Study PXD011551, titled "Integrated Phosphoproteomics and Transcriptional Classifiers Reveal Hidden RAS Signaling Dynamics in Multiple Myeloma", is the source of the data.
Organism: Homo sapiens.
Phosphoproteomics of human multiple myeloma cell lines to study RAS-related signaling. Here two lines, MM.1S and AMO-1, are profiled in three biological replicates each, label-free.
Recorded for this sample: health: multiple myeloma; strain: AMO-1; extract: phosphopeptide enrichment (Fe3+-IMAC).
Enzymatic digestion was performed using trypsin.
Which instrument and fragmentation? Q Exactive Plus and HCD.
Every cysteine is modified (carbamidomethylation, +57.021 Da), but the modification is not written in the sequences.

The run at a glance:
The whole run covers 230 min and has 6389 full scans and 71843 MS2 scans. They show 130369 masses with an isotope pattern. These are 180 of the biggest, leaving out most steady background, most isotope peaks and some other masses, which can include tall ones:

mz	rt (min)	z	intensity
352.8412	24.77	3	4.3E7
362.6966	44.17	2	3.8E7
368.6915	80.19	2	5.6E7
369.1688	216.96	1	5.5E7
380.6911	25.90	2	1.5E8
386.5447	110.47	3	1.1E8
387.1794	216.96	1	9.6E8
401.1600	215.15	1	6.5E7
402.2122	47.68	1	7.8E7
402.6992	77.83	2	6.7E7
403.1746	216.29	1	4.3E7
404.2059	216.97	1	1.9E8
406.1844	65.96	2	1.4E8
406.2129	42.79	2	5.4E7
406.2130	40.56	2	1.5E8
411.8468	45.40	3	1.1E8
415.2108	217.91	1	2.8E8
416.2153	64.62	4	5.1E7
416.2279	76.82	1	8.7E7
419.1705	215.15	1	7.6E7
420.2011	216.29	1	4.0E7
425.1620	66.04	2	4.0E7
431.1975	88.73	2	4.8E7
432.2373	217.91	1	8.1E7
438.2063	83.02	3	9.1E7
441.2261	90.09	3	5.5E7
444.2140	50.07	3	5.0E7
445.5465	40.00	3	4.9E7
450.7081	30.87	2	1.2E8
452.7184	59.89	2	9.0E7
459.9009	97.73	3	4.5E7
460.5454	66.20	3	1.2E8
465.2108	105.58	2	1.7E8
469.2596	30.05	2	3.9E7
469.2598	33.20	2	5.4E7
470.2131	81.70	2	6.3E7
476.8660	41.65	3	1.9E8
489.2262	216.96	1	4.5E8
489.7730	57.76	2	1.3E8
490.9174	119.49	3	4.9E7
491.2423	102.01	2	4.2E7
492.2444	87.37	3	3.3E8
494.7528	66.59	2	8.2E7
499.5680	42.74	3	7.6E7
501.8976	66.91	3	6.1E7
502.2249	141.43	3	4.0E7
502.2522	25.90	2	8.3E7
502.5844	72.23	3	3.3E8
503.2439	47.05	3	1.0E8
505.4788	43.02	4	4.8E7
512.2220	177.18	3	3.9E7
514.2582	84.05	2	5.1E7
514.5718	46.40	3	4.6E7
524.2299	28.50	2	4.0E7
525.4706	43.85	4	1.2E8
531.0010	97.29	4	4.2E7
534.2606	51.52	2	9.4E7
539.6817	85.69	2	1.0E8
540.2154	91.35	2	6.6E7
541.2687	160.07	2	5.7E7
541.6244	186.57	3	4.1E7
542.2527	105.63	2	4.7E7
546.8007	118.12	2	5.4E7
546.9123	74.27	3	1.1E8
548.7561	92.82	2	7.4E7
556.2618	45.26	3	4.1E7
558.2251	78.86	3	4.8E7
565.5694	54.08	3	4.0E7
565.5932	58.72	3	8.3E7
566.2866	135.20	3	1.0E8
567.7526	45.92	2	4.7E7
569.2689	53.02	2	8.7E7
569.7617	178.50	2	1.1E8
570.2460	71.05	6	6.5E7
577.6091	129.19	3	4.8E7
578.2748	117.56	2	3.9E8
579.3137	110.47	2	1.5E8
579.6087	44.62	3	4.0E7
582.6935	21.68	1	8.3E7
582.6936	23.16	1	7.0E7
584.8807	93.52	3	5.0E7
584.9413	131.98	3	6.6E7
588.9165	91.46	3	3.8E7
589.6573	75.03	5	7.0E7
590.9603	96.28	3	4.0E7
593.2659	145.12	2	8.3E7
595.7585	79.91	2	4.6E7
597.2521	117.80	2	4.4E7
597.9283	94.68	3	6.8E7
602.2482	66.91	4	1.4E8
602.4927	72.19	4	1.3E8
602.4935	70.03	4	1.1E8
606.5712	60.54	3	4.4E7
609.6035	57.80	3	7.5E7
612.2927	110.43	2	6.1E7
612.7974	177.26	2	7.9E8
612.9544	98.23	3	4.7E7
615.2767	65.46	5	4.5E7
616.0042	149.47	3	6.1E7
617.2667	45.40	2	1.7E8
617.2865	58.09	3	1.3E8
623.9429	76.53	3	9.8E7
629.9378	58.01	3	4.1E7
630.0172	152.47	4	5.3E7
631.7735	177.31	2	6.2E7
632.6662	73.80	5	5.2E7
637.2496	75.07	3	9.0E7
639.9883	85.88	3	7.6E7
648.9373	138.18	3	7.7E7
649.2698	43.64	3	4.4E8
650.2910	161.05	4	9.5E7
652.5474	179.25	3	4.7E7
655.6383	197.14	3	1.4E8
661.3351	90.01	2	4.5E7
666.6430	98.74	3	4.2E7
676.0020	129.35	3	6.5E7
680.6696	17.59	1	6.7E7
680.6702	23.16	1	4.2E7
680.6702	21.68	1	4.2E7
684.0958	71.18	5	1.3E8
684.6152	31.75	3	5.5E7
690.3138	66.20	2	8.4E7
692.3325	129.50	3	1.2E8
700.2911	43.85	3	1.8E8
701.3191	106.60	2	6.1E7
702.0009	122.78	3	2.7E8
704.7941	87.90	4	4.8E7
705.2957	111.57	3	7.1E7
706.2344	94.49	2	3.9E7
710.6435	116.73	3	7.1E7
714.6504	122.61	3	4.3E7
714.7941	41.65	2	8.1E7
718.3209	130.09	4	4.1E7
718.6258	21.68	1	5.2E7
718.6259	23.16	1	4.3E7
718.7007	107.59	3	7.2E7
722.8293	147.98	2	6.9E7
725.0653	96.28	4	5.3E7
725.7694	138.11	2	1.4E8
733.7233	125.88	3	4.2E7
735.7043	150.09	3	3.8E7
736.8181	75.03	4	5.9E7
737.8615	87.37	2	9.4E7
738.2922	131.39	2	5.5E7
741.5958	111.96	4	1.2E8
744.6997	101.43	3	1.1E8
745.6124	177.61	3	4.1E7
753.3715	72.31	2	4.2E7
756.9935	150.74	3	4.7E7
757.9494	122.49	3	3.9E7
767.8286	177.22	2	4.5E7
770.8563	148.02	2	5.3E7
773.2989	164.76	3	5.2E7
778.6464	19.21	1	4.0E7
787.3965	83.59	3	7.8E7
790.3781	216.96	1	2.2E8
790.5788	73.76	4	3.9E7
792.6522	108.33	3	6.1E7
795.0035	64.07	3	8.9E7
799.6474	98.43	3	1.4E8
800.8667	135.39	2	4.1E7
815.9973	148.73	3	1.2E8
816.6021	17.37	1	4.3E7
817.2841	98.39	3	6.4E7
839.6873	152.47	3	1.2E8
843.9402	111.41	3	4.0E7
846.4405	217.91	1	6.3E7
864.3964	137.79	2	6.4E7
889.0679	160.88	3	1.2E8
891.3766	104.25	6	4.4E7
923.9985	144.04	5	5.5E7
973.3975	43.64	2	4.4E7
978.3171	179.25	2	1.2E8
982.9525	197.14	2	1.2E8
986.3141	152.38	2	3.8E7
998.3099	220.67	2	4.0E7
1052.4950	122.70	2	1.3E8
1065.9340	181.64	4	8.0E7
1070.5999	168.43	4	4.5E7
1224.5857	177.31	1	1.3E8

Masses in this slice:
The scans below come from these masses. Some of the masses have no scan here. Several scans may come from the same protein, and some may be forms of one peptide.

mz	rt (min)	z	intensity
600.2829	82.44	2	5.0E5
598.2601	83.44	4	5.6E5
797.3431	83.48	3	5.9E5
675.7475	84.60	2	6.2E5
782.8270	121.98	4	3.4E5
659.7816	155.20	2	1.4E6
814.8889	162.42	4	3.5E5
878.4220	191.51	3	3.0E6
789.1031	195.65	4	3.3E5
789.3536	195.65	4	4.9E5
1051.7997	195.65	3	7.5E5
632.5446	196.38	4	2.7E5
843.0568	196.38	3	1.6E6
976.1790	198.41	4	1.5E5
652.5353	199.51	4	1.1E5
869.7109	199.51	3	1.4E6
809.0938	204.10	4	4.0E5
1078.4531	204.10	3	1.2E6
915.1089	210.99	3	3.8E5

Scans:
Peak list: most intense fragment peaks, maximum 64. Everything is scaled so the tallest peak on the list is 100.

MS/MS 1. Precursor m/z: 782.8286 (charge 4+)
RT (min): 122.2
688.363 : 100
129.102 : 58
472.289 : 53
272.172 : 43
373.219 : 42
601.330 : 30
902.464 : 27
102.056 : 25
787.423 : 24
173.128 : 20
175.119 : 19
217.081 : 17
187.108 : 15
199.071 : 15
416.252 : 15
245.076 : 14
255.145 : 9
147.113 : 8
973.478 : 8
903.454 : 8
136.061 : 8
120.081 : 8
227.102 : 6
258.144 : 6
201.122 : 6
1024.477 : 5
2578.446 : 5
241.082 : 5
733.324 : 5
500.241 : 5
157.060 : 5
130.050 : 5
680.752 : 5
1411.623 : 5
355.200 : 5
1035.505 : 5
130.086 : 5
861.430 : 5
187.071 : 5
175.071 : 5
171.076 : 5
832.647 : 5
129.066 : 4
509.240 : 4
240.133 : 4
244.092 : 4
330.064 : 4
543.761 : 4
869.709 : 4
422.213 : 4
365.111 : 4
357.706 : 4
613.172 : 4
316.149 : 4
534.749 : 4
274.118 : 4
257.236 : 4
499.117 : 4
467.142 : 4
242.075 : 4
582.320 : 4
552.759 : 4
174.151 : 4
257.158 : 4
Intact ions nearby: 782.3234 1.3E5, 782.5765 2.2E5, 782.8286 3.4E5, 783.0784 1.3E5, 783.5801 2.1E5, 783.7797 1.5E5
Leading candidate: KVTSPSSSSSSSSSDSES[Phospho]DDEADVSEVTPR isolated at M+2
Confidence: 35%
Close rivals: KVTSPSSSSSSSSSDS[Phospho]ESDDEADVSEVTPR isolated at M+2 (confidence 20%); KVTSPSSSSSSS[Phospho]SSDSESDDEADVSEVTPR isolated at M+2 (confidence 10%); KVTSPSSSSS[Phospho]SSSSDSESDDEADVSEVTPR isolated at M+2 (confidence 5%)
Same sequence; the site is what is uncertain.
Source protein: Isoform 2 of NADH dehydrogenase [ubiquinone] flavoprotein 3, mitochondrial (NDUFV3, P56181-2), if the peptide is right
Fragment ions (best match): 688.363 -> y6, 472.289 -> y4, 272.172 -> y2, 373.219 -> y3, 601.330 -> y5, 902.464 -> y8, 102.056 -> imm(E), 787.423 -> y7, 173.128 -> int(VT-CO), 175.119 -> y1, 217.081 -> int(SE), 187.108 -> int(VS), 199.071 -> int(SE-H2O), 416.252 -> b4, 245.076 -> int(DE), 255.145 -> y2-NH3, 201.122 -> int(VT), 157.060 -> int(SS-H2O), 1411.623 -> b15, 1035.505 -> b11, 861.430 -> b9, 187.071 -> int(AD), 175.071 -> int(SS), 509.240 -> b11-H2O^2+, 422.213 -> b9-H2O^2+, 316.149 -> int(VSE), 582.320 -> b6-H2O, 552.759 -> b12-H2O^2+, 257.158 -> b5^2+

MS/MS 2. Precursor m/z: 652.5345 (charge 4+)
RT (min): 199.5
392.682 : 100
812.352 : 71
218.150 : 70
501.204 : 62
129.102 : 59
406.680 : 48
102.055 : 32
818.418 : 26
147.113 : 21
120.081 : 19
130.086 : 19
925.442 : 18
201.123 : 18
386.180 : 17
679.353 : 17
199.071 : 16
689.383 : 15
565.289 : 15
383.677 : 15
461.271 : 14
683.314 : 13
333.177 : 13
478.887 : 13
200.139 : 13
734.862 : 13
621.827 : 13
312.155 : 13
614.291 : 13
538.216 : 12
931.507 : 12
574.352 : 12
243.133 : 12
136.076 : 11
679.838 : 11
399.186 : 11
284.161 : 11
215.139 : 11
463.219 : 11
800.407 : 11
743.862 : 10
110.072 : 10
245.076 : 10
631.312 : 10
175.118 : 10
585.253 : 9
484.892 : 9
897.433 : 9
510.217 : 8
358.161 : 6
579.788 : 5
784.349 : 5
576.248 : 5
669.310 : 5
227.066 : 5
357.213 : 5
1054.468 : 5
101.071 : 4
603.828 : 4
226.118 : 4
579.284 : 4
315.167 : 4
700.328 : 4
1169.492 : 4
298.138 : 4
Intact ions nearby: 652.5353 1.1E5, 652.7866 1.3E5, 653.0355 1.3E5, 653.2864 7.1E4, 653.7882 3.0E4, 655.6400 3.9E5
Leading candidate: RNDDIS[Phospho]ELEDLS[Phospho]ELEDLKDAK
Confidence: 99%
Source protein: SWI/SNF-related matrix-associated actin-dependent regulator of chromatin subfamily A containing DEAD/H box 1 (SMARCAD1, Q9H4L7)
Fragment ions: 812.352 -> b7-H3PO4, 218.150 -> y2, 501.204 -> b4, 129.102 -> y1-H2O, 406.680 -> b7-H3PO4^2+, 102.055 -> imm(E), 818.418 -> y7, 147.113 -> y1, 130.086 -> y1-NH3, 925.442 -> b8-H3PO4, 201.123 -> y2-NH3, 386.180 -> b3, 679.353 -> y12-H3PO4^2+, 689.383 -> y6, 565.289 -> y10-H3PO4^2+, 461.271 -> y4, 683.314 -> b6-H3PO4, 333.177 -> y3, 200.139 -> y2-H2O, 621.827 -> y11-H3PO4^2+, 614.291 -> b5, 931.507 -> y8, 574.352 -> y5, 243.133 -> int(EL), 215.139 -> int(EL-CO), 463.219 -> b8-H3PO4^2+, 800.407 -> y7-H2O, 743.862 -> y13-H3PO4^2+, 245.076 -> int(ED), 585.253 -> b10-H3PO4^2+, 358.161 -> int(LED), 784.349 -> y13-NH3^2+, 227.066 -> int(ED-H2O), 357.213 -> int(DLK), 1054.468 -> b9-H3PO4, 315.167 -> y3-H2O, 1169.492 -> b10-H3PO4

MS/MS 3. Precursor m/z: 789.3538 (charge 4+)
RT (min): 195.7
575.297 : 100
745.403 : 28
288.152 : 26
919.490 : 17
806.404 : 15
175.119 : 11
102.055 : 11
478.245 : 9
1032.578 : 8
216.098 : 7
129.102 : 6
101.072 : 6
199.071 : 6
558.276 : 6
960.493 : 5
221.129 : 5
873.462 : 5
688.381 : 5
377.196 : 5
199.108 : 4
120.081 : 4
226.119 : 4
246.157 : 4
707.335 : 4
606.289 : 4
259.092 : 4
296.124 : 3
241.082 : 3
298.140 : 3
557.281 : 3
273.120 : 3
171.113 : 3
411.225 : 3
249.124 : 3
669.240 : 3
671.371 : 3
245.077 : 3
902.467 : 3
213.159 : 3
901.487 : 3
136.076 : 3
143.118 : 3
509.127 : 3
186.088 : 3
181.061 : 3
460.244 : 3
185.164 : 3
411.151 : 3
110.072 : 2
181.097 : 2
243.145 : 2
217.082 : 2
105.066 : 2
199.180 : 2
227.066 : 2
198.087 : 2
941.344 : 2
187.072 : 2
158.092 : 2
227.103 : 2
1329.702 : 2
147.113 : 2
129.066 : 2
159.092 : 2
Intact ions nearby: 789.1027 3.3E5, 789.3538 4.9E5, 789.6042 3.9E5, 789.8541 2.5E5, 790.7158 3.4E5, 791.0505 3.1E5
Leading candidate: TFNKDTVIIVS[Phospho]EPS[Phospho]EDEESQGLPTMAR isolated at M+1
Confidence: 95%
Source protein: SWI/SNF-related matrix-associated actin-dependent regulator of chromatin subfamily A containing DEAD/H box 1 (SMARCAD1, Q9H4L7)
Fragment ions: 575.297 -> y5, 745.403 -> y7, 288.152 -> y5^2+, 919.490 -> b8, 806.404 -> b7, 175.119 -> y1, 102.055 -> imm(E), 478.245 -> y4, 1032.578 -> b9, 216.098 -> int(SQ), 101.072 -> imm(Q), 199.071 -> int(DT-H2O), 558.276 -> y5-NH3, 960.493 -> y9, 221.129 -> a2, 873.462 -> y8, 688.381 -> y6, 377.196 -> y3, 199.108 -> int(PT), 120.081 -> imm(F), 246.157 -> y2, 707.335 -> b6, 606.289 -> b5, 259.092 -> int(EE), 241.082 -> int(EE-H2O), 557.281 -> y5-H2O, 273.120 -> int(SQG), 171.113 -> int(GL), 249.124 -> b2, 245.077 -> int(ED), 902.467 -> b8-NH3, 213.159 -> int(VI), 143.118 -> int(GL-CO), 509.127 -> int(PS[Phospho]ED), 186.088 -> int(QG), 460.244 -> b8^2+, 185.164 -> int(VI-CO), 181.097 -> int(PT-H2O), 243.145 -> int(NK), 217.082 -> int(DT), 227.066 -> int(ED-H2O), 198.087 -> int(SQ-H2O), 158.092 -> y1-NH3, 227.103 -> int(EP), 1329.702 -> b12-H3PO4

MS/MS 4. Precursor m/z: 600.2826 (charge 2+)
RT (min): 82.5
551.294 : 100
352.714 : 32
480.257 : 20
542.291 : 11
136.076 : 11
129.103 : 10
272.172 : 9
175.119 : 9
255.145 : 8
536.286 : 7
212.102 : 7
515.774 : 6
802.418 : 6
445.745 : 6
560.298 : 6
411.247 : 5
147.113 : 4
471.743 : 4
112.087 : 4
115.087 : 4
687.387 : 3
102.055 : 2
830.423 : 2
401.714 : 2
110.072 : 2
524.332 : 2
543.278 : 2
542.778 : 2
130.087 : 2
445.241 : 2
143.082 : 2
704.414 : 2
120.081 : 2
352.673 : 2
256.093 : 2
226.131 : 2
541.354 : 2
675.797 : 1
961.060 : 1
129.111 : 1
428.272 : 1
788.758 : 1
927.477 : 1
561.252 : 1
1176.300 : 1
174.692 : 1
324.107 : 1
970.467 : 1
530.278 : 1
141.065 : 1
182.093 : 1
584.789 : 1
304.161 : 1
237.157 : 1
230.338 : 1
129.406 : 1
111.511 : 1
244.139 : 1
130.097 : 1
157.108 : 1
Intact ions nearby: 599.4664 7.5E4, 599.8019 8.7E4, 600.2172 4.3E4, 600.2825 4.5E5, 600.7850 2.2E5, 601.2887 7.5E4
Leading candidate: AAS[Phospho]ADYLRPR
Confidence: 99%
Source protein: Eukaryotic translation initiation factor 4E transporter (EIF4ENIF1, Q9NRA8)
Fragment ions: 551.294 -> prec-H3PO4^2+, 352.714 -> y5^2+, 480.257 -> y8-H3PO4^2+, 136.076 -> imm(Y), 272.172 -> y2, 175.119 -> y1, 255.145 -> y2-NH3, 212.102 -> b3-H3PO4, 515.774 -> y9-H3PO4^2+, 802.418 -> y6-NH3, 445.745 -> y7^2+, 411.247 -> y3-NH3, 112.087 -> imm(R-NH3), 115.087 -> a2, 687.387 -> y5-NH3, 830.423 -> b8-H3PO4, 401.714 -> y6-NH3^2+, 524.332 -> y4-NH3, 143.082 -> b2, 704.414 -> y5, 541.354 -> y4, 428.272 -> y3, 927.477 -> b9-H3PO4, 157.108 -> y1-H2O

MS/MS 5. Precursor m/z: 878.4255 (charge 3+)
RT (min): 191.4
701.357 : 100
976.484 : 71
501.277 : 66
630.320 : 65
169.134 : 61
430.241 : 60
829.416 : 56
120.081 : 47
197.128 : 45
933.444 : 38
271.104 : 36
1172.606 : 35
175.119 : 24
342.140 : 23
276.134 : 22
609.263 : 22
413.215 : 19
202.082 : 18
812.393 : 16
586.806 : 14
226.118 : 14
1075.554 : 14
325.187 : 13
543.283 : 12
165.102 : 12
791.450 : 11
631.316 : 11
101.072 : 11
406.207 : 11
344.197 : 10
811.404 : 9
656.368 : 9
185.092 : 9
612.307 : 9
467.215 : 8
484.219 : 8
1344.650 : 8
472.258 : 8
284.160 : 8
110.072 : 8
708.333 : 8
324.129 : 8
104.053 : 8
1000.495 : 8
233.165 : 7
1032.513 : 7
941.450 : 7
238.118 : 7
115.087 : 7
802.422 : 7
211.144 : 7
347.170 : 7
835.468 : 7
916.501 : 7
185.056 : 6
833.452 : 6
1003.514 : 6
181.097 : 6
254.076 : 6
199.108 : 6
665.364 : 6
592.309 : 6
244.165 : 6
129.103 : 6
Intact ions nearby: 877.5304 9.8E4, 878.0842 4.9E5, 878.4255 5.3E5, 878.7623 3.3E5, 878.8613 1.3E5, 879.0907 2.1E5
Leading candidate: no confident match

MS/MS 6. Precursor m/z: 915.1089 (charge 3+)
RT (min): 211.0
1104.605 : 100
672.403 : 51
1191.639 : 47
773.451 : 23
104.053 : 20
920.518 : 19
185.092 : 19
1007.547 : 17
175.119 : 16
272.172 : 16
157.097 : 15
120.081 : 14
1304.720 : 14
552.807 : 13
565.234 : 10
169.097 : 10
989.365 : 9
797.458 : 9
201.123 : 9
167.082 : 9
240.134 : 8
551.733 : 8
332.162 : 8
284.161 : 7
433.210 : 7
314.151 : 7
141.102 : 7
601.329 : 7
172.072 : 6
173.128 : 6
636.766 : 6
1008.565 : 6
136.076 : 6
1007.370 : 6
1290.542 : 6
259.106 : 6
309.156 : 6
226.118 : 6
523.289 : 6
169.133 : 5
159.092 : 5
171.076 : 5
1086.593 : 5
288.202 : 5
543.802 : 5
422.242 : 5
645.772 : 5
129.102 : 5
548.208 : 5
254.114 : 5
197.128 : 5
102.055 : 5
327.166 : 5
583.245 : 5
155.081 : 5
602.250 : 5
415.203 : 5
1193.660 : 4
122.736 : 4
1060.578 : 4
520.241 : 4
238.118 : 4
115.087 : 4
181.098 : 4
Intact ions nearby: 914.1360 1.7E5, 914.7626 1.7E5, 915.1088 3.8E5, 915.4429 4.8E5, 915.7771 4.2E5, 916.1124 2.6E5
Leading candidate: GNSSS[Phospho]PAPAASITSMLSPSFTPTSVIR
Confidence: 70%
Close rivals: GNSS[Phospho]SPAPAASITSMLSPSFTPTSVIR (confidence 20%); GNSSSPAPAAS[Phospho]ITSMLSPSFTPTSVIR (confidence 5%); GNS[Phospho]SSPAPAASITSMLSPSFTPTSVIR (confidence 5%)
Same sequence; the site is what is uncertain.
Source protein: Eukaryotic translation initiation factor 4E transporter (EIF4ENIF1, Q9NRA8)
Fragment ions (best match): 1104.605 -> y10, 672.403 -> y6, 1191.639 -> y11, 773.451 -> y7, 104.053 -> imm(M), 920.518 -> y8, 185.092 -> int(SP), 1007.547 -> y9, 175.119 -> y1, 157.097 -> int(SP-CO), 120.081 -> imm(F), 1304.720 -> y12, 552.807 -> y10^2+, 169.097 -> int(PA), 989.365 -> b11-H2O, 201.123 -> int(SI), 167.082 -> int(SP-H2O), 240.134 -> int(APA), 332.162 -> int(SML), 433.210 -> int(ITSM), 314.151 -> int(SML-H2O), 141.102 -> int(PA-CO), 172.072 -> b2, 173.128 -> int(SI-CO), 1007.370 -> b11, 1290.542 -> b14-H2O, 259.106 -> b3, 1086.593 -> y10-H2O, 288.202 -> y2, 543.802 -> y10-H2O^2+, 327.166 -> int(PAAS), 583.245 -> b7-H3PO4

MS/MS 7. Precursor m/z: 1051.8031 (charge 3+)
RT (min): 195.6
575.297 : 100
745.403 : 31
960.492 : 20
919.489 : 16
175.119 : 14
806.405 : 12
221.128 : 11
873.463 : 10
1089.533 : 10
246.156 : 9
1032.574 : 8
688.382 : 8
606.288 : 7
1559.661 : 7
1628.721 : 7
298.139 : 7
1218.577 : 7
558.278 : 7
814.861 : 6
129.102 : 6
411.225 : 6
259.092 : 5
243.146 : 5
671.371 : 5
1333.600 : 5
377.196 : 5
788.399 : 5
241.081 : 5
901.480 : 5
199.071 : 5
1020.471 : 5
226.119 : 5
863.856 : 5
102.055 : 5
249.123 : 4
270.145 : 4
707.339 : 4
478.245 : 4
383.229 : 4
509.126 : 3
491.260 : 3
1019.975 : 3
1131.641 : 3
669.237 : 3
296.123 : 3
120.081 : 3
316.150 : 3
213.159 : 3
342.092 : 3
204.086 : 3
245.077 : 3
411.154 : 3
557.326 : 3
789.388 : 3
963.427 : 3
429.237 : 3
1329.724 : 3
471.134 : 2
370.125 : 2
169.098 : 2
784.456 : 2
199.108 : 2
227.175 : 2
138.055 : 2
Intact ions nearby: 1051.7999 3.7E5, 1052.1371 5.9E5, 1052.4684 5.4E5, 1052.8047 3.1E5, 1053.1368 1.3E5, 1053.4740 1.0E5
Leading candidate: TFNKDTVIIVS[Phospho]EPS[Phospho]EDEESQGLPTMAR
Confidence: 90%
Source protein: SWI/SNF-related matrix-associated actin-dependent regulator of chromatin subfamily A containing DEAD/H box 1 (SMARCAD1, Q9H4L7)
Fragment ions: 575.297 -> y5, 745.403 -> y7, 960.492 -> y9, 919.489 -> b8, 175.119 -> y1, 806.405 -> b7, 221.128 -> a2, 873.463 -> y8, 1089.533 -> y10, 246.156 -> y2, 1032.574 -> b9, 688.382 -> y6, 606.288 -> b5, 1628.721 -> y15-H3PO4, 298.139 -> int(DTV-H2O), 1218.577 -> y11, 814.861 -> y15-H3PO4^2+, 259.092 -> int(EE), 243.146 -> int(NK), 1333.600 -> y12, 377.196 -> y3, 788.399 -> b7-H2O, 241.081 -> int(EE-H2O), 901.480 -> b8-H2O, 863.856 -> y15^2+, 102.055 -> imm(E), 249.123 -> b2, 707.339 -> b6, 478.245 -> y4, 509.126 -> int(PS[Phospho]ED), 491.260 -> b4, 1131.641 -> b10, 120.081 -> imm(F), 316.150 -> int(DTV), 213.159 -> int(VI), 245.077 -> int(ED), 429.237 -> int(DTVI), 199.108 -> int(PT), 227.175 -> int(II)

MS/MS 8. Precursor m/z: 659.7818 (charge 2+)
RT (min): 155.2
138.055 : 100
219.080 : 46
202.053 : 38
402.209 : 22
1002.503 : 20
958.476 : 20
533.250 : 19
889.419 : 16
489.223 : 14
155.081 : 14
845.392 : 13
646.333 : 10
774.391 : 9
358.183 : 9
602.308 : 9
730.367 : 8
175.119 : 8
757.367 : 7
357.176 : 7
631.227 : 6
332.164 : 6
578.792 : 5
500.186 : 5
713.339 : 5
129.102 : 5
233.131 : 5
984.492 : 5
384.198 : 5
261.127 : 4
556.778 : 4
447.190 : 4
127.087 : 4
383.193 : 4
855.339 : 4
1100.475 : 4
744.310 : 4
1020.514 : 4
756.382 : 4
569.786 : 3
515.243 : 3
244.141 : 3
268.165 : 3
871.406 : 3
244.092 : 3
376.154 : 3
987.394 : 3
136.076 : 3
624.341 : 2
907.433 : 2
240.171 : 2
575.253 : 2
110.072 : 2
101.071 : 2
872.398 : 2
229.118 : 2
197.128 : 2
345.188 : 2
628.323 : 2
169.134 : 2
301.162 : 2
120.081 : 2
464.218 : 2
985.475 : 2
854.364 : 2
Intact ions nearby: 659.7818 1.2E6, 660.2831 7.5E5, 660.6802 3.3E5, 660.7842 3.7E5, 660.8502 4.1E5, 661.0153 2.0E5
Leading candidate: AM[Oxidation]LDQLMGTS[Phospho]R
Confidence: 90%
Close rivals: AM[Oxidation]LDQLMGT[Phospho]SR (confidence 10%)
Same sequence; the site is what is uncertain.
Source protein: Putative RNA-binding protein Luc7-like 2 (LUC7L2, Q9Y383)
Fragment ions (best match): 219.080 -> b2, 402.209 -> y4-H3PO4, 1002.503 -> y9-H3PO4, 533.250 -> y5-H3PO4, 889.419 -> y8-H3PO4, 155.081 -> b2-CH4SO, 646.333 -> y6-H3PO4, 774.391 -> y7-H3PO4, 175.119 -> y1, 357.176 -> int(LDQ), 631.227 -> y5, 332.164 -> b3, 500.186 -> y4, 447.190 -> b4, 383.193 -> b4-CH4SO, 855.339 -> y7-NH3, 1100.475 -> y9, 744.310 -> y6, 244.141 -> y2-H3PO4, 268.165 -> b3-CH4SO, 376.154 -> int(M[Oxidation]LD), 987.394 -> y8, 575.253 -> b5, 101.071 -> imm(Q), 345.188 -> y3-H3PO4, 854.364 -> y7-H2O

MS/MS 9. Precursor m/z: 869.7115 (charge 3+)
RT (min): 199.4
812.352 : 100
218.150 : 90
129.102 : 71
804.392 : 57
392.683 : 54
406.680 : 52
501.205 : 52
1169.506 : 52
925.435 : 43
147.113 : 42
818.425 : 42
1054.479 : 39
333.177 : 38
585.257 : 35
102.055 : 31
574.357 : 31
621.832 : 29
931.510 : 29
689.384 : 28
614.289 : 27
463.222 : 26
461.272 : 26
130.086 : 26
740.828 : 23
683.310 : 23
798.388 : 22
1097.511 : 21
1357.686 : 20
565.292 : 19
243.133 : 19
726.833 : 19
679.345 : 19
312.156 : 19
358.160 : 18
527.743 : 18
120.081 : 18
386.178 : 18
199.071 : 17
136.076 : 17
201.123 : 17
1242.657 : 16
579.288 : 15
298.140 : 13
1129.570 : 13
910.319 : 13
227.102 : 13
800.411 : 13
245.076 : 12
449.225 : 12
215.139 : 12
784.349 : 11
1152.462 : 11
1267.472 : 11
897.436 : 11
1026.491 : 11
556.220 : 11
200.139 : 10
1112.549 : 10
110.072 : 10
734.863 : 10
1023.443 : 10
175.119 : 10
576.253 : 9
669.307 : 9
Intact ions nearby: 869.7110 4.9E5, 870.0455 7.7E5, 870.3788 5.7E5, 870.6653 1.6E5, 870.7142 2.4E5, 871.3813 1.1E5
The same neutral mass as scan 2, in a different charge state and at about the same time. Shared peaks include scan 2's y1, y2, y3, y4, y5, y6, y7 and y8.
Leading candidate: RNDDIS[Phospho]ELEDLS[Phospho]ELEDLKDAK
Confidence: 99%
Source protein: SWI/SNF-related matrix-associated actin-dependent regulator of chromatin subfamily A containing DEAD/H box 1 (SMARCAD1, Q9H4L7)
Fragment ions: 812.352 -> b7-H3PO4, 218.150 -> y2, 129.102 -> y1-H2O, 406.680 -> b7-H3PO4^2+, 501.205 -> b4, 1169.506 -> b10-H3PO4, 925.435 -> b8-H3PO4, 147.113 -> y1, 818.425 -> y7, 1054.479 -> b9-H3PO4, 333.177 -> y3, 585.257 -> b10-H3PO4^2+, 102.055 -> imm(E), 574.357 -> y5, 621.832 -> y11-H3PO4^2+, 931.510 -> y8, 689.384 -> y6, 614.289 -> b5, 463.222 -> b8-H3PO4^2+, 461.272 -> y4, 130.086 -> y1-NH3, 683.310 -> b6-H3PO4, 1357.686 -> y12-H3PO4, 565.292 -> y10-H3PO4^2+, 243.133 -> int(EL), 679.345 -> y12-H3PO4^2+, 358.160 -> int(LED), 527.743 -> b9-H3PO4^2+, 386.178 -> b3, 201.123 -> y2-NH3, 1242.657 -> y11-H3PO4, 1129.570 -> y10-H3PO4, 800.411 -> y7-H2O, 245.076 -> int(ED), 215.139 -> int(EL-CO), 784.349 -> y13-NH3^2+, 1152.462 -> b9, 1267.472 -> b10, 200.139 -> y2-H2O

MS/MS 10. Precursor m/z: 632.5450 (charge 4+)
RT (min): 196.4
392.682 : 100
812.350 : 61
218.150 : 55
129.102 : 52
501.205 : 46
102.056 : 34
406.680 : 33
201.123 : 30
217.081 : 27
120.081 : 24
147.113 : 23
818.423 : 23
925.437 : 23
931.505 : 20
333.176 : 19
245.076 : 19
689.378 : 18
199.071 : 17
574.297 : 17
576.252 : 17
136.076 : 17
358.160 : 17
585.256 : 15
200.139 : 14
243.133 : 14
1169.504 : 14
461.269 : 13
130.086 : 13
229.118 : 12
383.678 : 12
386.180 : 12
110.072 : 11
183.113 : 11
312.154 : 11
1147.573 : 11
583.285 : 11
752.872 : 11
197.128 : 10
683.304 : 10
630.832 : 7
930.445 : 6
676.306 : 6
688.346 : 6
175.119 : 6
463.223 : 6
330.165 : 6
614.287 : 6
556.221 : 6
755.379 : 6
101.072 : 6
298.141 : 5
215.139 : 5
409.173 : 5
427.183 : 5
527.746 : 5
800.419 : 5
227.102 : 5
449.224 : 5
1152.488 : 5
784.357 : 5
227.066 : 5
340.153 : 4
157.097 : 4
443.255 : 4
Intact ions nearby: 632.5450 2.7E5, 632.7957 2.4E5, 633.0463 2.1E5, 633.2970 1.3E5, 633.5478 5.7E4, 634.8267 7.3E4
Against scan 2, this peptide measures about 79.96 Da lighter. Recurring here: scan 2's b5, y1, y2, y3, y4, y6, y7 and y8.
Leading candidate: RNDDIS[Phospho]ELEDLSELEDLKDAK
Confidence: 99%
Source protein: SWI/SNF-related matrix-associated actin-dependent regulator of chromatin subfamily A containing DEAD/H box 1 (SMARCAD1, Q9H4L7)
Fragment ions: 812.350 -> b7-H3PO4, 218.150 -> y2, 129.102 -> y1-H2O, 501.205 -> b4, 102.056 -> imm(E), 406.680 -> b7-H3PO4^2+, 201.123 -> y2-NH3, 217.081 -> int(SE), 147.113 -> y1, 818.423 -> y7, 925.437 -> b8-H3PO4, 931.505 -> y8, 333.176 -> y3, 245.076 -> int(ED), 689.378 -> y6, 199.071 -> int(SE-H2O), 574.297 -> y10^2+, 358.160 -> int(LED), 585.256 -> b10-H3PO4^2+, 200.139 -> y2-H2O, 243.133 -> int(EL), 1169.504 -> b10-H3PO4, 461.269 -> y4, 130.086 -> y1-NH3, 229.118 -> int(DI), 386.180 -> b3, 312.154 -> int(LSE-H2O), 1147.573 -> y10, 752.872 -> y13^2+, 683.304 -> b6-H3PO4, 630.832 -> y11^2+, 688.346 -> y12^2+, 463.223 -> b8-H3PO4^2+, 330.165 -> int(LSE), 614.287 -> b5, 215.139 -> int(EL-CO), 527.746 -> b9-H3PO4^2+, 800.419 -> y7-H2O, 227.066 -> int(ED-H2O), 443.255 -> y4-H2O

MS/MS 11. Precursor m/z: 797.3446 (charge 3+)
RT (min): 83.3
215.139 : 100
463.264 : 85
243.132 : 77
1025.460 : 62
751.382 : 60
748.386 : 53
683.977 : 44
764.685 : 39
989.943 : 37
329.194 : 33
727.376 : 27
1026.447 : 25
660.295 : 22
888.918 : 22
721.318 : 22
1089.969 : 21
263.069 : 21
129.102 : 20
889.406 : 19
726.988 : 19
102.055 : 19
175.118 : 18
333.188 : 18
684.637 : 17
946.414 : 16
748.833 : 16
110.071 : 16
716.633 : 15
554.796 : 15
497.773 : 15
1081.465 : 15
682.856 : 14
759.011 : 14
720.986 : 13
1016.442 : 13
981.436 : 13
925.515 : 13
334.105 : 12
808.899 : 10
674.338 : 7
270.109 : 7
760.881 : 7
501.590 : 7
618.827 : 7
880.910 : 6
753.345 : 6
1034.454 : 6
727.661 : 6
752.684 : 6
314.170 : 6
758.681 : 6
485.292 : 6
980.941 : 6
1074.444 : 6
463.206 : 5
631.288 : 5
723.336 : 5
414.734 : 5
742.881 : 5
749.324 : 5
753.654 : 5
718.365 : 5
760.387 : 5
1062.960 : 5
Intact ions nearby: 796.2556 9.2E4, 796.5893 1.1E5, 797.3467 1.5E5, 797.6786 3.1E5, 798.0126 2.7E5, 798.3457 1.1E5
Leading candidate: LEASDCDHQQNS[Phospho]PTLERPGR
Confidence: 99%
Source protein: Nicotinamide/nicotinic acid mononucleotide adenylyltransferase 1 (NMNAT1, Q9HAN9)
Fragment ions: 215.139 -> a2, 463.264 -> y8^2+, 243.132 -> b2, 1025.460 -> y18-H3PO4^2+, 751.382 -> y13-H3PO4^2+, 764.685 -> prec-H3PO4^3+, 989.943 -> y17-H3PO4^2+, 329.194 -> y3, 888.918 -> y15-H3PO4^2+, 1089.969 -> y19-H3PO4^2+, 102.055 -> imm(E), 175.118 -> y1, 946.414 -> y16-H3PO4^2+, 110.071 -> imm(H), 716.633 -> y18^3+, 554.796 -> y10-H3PO4^2+, 497.773 -> y9-H3PO4^2+, 682.856 -> y12-H3PO4^2+, 925.515 -> y8, 808.899 -> y14-H3PO4^2+, 618.827 -> y11-H3PO4^2+, 314.170 -> b3, 485.292 -> y4, 1074.444 -> y18^2+, 723.336 -> y12-NH3^2+, 414.734 -> y7^2+

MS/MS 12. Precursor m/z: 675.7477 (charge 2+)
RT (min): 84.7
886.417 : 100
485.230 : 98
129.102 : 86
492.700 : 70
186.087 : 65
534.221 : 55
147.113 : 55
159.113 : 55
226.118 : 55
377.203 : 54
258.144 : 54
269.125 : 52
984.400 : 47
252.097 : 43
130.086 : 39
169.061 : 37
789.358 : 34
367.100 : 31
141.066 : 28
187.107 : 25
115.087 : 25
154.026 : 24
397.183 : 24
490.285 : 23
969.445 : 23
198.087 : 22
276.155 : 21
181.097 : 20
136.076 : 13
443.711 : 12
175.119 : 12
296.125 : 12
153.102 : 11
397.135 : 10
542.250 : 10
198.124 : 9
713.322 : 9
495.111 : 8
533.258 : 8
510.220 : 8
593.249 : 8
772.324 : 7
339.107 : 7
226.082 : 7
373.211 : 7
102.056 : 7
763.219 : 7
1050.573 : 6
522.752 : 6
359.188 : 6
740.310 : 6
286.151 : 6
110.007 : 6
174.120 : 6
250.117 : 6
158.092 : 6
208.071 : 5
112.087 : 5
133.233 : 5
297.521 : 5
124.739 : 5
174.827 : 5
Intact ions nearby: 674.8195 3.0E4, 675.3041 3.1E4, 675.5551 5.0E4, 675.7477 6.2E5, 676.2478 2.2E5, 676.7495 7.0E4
Leading candidate: ANT[Phospho]PDS[Phospho]DITEK
Confidence: 99%
Source protein: SWI/SNF-related matrix-associated actin-dependent regulator of chromatin subfamily A containing DEAD/H box 1 (SMARCAD1, Q9H4L7)
Fragment ions: 886.417 -> y8-H3PO4, 129.102 -> y1-H2O, 492.700 -> y8^2+, 186.087 -> b2, 534.221 -> y9-H3PO4^2+, 147.113 -> y1, 377.203 -> y3, 258.144 -> y2-H2O, 269.125 -> b3-H3PO4, 984.400 -> y8, 130.086 -> y1-NH3, 169.061 -> b2-NH3, 789.358 -> y7-H3PO4, 367.100 -> b3, 490.285 -> y4, 276.155 -> y2, 443.711 -> y8-H3PO4^2+, 495.111 -> int(PDS[Phospho]D), 339.107 -> a3, 102.056 -> imm(E), 359.188 -> y3-H2O, 158.092 -> a2

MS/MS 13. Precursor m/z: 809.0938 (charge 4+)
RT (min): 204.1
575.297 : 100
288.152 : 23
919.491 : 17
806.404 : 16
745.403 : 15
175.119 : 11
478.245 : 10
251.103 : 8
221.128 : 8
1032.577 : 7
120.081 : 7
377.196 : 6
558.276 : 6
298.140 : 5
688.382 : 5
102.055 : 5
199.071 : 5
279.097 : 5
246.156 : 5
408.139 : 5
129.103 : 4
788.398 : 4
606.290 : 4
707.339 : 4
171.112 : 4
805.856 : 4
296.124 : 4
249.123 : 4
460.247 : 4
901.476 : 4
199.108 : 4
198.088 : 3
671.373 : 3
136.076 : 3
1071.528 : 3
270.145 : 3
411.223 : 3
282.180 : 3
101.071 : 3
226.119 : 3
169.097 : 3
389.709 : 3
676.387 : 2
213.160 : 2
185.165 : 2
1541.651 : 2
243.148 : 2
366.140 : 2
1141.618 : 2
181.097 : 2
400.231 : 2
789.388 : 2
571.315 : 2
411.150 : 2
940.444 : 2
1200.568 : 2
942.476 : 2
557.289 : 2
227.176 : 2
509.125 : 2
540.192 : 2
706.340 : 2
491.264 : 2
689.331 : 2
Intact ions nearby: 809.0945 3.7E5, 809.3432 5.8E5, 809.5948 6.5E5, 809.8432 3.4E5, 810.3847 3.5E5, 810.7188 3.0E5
Compared with scan 7, the neutral mass is about 79.96 Da heavier. The peaks in common include that scan's b9, y1, y2, y3, y4, y5, y6 and y7.
Leading candidate: TFNKDTVIIVS[Phospho]EPS[Phospho]EDEES[Phospho]QGLPTMAR
Confidence: 95%
Source protein: SWI/SNF-related matrix-associated actin-dependent regulator of chromatin subfamily A containing DEAD/H box 1 (SMARCAD1, Q9H4L7)
Fragment ions: 575.297 -> y5, 288.152 -> y5^2+, 919.491 -> b8, 806.404 -> b7, 745.403 -> y7, 175.119 -> y1, 478.245 -> y4, 221.128 -> a2, 1032.577 -> b9, 120.081 -> imm(F), 377.196 -> y3, 558.276 -> y5-NH3, 688.382 -> y6, 102.055 -> imm(E), 246.156 -> y2, 788.398 -> b7-H2O, 606.290 -> b5, 707.339 -> b6, 171.112 -> int(GL), 249.123 -> b2, 460.247 -> b8^2+, 901.476 -> b8-H2O, 199.108 -> int(PT), 1071.528 -> y10-H3PO4, 101.071 -> imm(Q), 213.160 -> int(VI), 185.165 -> int(VI-CO), 181.097 -> int(PT-H2O), 1200.568 -> y11-H3PO4, 942.476 -> y9-H3PO4, 557.289 -> y5-H2O, 227.176 -> int(II), 509.125 -> int(PS[Phospho]ED), 491.264 -> b4, 689.331 -> b6-H2O

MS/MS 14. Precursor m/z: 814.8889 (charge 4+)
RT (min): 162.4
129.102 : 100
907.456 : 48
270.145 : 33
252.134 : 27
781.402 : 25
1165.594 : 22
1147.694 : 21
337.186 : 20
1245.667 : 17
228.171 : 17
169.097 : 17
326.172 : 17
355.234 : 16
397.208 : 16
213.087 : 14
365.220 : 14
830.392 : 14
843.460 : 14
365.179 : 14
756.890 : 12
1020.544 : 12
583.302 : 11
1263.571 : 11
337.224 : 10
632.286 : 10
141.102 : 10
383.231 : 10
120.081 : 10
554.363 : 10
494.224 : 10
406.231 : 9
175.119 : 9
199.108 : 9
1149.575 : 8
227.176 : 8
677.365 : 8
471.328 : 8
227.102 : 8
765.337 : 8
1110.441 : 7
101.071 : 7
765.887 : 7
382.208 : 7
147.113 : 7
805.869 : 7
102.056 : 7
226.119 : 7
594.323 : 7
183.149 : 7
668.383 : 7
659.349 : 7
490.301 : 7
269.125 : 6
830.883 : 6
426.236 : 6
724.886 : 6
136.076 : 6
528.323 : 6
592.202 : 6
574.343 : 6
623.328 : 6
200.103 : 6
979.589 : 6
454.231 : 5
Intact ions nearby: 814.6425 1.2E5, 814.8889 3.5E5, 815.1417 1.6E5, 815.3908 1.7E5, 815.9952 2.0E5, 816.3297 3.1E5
Leading candidate: VKPPPS[Phospho]PTTEGPSLQPDLAPEEAAGT[Phospho]QRPK isolated at M+1
Confidence: 40%
Close rivals: VKPPPSPTTEGPS[Phospho]LQPDLAPEEAAGT[Phospho]QRPK isolated at M+1 (confidence 10%); VKPPPSPT[Phospho]TEGPSLQPDLAPEEAAGT[Phospho]QRPK isolated at M+1 (confidence 5%); VKPPPSPTT[Phospho]EGPSLQPDLAPEEAAGT[Phospho]QRPK isolated at M+1 (confidence 5%)
Same sequence; the site is what is uncertain.
Source protein: PALM2-AKAP2 fusion protein (PALM2AKAP2, Q9Y2D5), if the peptide is right
Fragment ions (best match): 129.102 -> y1-H2O, 781.402 -> y15-H3PO4^2+, 1165.594 -> y11-H3PO4, 228.171 -> b2, 830.392 -> y15^2+, 583.302 -> y11-H3PO4^2+, 1263.571 -> y11, 632.286 -> y11^2+, 101.071 -> imm(Q), 147.113 -> y1, 102.056 -> imm(E), 668.383 -> y6-H3PO4, 528.323 -> y4

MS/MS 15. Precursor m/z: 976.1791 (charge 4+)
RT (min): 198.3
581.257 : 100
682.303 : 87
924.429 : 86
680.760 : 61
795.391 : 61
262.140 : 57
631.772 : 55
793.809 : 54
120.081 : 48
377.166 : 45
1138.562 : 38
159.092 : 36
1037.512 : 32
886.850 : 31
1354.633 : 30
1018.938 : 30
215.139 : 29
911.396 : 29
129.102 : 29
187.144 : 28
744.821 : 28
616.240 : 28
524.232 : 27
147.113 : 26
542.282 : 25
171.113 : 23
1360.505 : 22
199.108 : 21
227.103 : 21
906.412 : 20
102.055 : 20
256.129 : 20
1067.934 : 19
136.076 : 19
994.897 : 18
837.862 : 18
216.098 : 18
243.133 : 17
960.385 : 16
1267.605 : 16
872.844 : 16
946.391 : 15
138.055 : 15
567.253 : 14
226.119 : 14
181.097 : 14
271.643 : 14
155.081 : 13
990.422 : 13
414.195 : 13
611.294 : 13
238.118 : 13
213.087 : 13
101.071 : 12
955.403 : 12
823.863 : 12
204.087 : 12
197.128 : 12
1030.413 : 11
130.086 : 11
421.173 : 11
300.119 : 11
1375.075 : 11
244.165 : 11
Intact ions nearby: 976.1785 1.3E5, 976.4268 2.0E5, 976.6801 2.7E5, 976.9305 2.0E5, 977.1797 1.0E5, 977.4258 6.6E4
Leading candidate: RRNDS[Phospho]YTEEEPEWFSAGPTSQSETIELTGFDDK
Confidence: 65%
Close rivals: RRNDSYT[Phospho]EEEPEWFSAGPTSQSETIELTGFDDK (confidence 35%)
Same sequence; the site is what is uncertain.
Source protein: Eukaryotic translation initiation factor 4E transporter (EIF4ENIF1, Q9NRA8)
Fragment ions (best match): 581.257 -> y5, 682.303 -> y6, 924.429 -> y8, 680.760 -> b10^2+, 795.391 -> y7, 262.140 -> y2, 631.772 -> b10-H3PO4^2+, 793.809 -> b12^2+, 120.081 -> imm(F), 377.166 -> y3, 1138.562 -> y10, 159.092 -> imm(W), 1037.512 -> y9, 886.850 -> b13^2+, 1354.633 -> y12, 1018.938 -> b17-H3PO4^2+, 215.139 -> int(TI), 911.396 -> b14-H3PO4^2+, 129.102 -> y1-H2O, 187.144 -> int(TI-CO), 744.821 -> b12-H3PO4^2+, 616.240 -> b9^2+, 524.232 -> y4, 147.113 -> y1, 542.282 -> b4, 171.113 -> int(PT-CO), 1360.505 -> b10, 199.108 -> int(PT), 227.103 -> int(EP), 906.412 -> y8-H2O, 102.055 -> imm(E), 256.129 -> int(GPT), 1067.934 -> b17^2+, 136.076 -> imm(Y), 994.897 -> b15-H2O^2+, 837.862 -> b13-H3PO4^2+, 216.098 -> int(SQ), 243.133 -> int(IE), 960.385 -> b14^2+, 1267.605 -> y11, 567.253 -> b9-H3PO4^2+, 226.119 -> int(AGP), 181.097 -> int(PT-H2O), 271.643 -> b4^2+, 155.081 -> int(GP), 990.422 -> b16-H3PO4^2+, 414.195 -> int(PTSQ), 611.294 -> b5-H3PO4, 238.118 -> int(GPT-H2O), 101.071 -> imm(Q), 197.128 -> int(TI-H2O), 1030.413 -> b16-H2O^2+, 130.086 -> y1-NH3, 421.173 -> int(TGFD)

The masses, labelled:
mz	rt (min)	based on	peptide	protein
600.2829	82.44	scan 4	AAS[Phospho]ADYLRPR	EIF4ENIF1
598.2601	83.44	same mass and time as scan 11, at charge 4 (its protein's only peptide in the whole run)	LEASDCDHQQNS[Phospho]PTLERPGR	NMNAT1 (rests on one peptide)
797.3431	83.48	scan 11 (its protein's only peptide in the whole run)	LEASDCDHQQNS[Phospho]PTLERPGR	NMNAT1 (rests on one peptide)
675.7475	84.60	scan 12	ANT[Phospho]PDS[Phospho]DITEK	SMARCAD1
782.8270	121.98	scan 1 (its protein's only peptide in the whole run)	KVTSPSSSSSSSSSDSES[Phospho]DDEADVSEVTPR isolated at M+2 (only a guess)	NDUFV3, if the peptide is right (rests on one peptide)
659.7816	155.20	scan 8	AM[Oxidation]LDQLMGTS[Phospho]R (site uncertain)	LUC7L2
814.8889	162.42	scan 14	VKPPPS[Phospho]PTTEGPSLQPDLAPEEAAGT[Phospho]QRPK isolated at M+1 (only a guess)	PALM2AKAP2, if the peptide is right
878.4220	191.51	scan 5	unknown	-
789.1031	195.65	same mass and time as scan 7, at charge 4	TFNKDTVIIVS[Phospho]EPS[Phospho]EDEESQGLPTMAR	SMARCAD1
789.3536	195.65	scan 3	TFNKDTVIIVS[Phospho]EPS[Phospho]EDEESQGLPTMAR isolated at M+1	SMARCAD1
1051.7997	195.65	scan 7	TFNKDTVIIVS[Phospho]EPS[Phospho]EDEESQGLPTMAR	SMARCAD1
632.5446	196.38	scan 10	RNDDIS[Phospho]ELEDLSELEDLKDAK	SMARCAD1
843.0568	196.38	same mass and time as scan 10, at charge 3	RNDDIS[Phospho]ELEDLSELEDLKDAK	SMARCAD1
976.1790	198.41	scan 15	RRNDS[Phospho]YTEEEPEWFSAGPTSQSETIELTGFDDK (site uncertain)	EIF4ENIF1
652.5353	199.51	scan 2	RNDDIS[Phospho]ELEDLS[Phospho]ELEDLKDAK	SMARCAD1
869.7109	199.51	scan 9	RNDDIS[Phospho]ELEDLS[Phospho]ELEDLKDAK	SMARCAD1
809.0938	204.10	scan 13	TFNKDTVIIVS[Phospho]EPS[Phospho]EDEES[Phospho]QGLPTMAR	SMARCAD1
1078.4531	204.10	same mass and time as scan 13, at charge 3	TFNKDTVIIVS[Phospho]EPS[Phospho]EDEES[Phospho]QGLPTMAR	SMARCAD1
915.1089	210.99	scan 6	GNSSS[Phospho]PAPAASITSMLSPSFTPTSVIR (site uncertain)	EIF4ENIF1

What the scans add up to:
- Scans 2, 3, 7, 9, 10, 12 and 13: 3 peptides of SWI/SNF-related matrix-associated actin-dependent regulator of chromatin subfamily A containing DEAD/H box 1 (SMARCAD1, Q9H4L7). These scans cover residues 52-62 and 114-161 of its 1026 residues.
- Scans 4, 6 and 15: 3 peptides of Eukaryotic translation initiation factor 4E transporter (EIF4ENIF1, Q9NRA8). These scans cover residues 209-241, 575-584 and 677-703 of its 985 residues.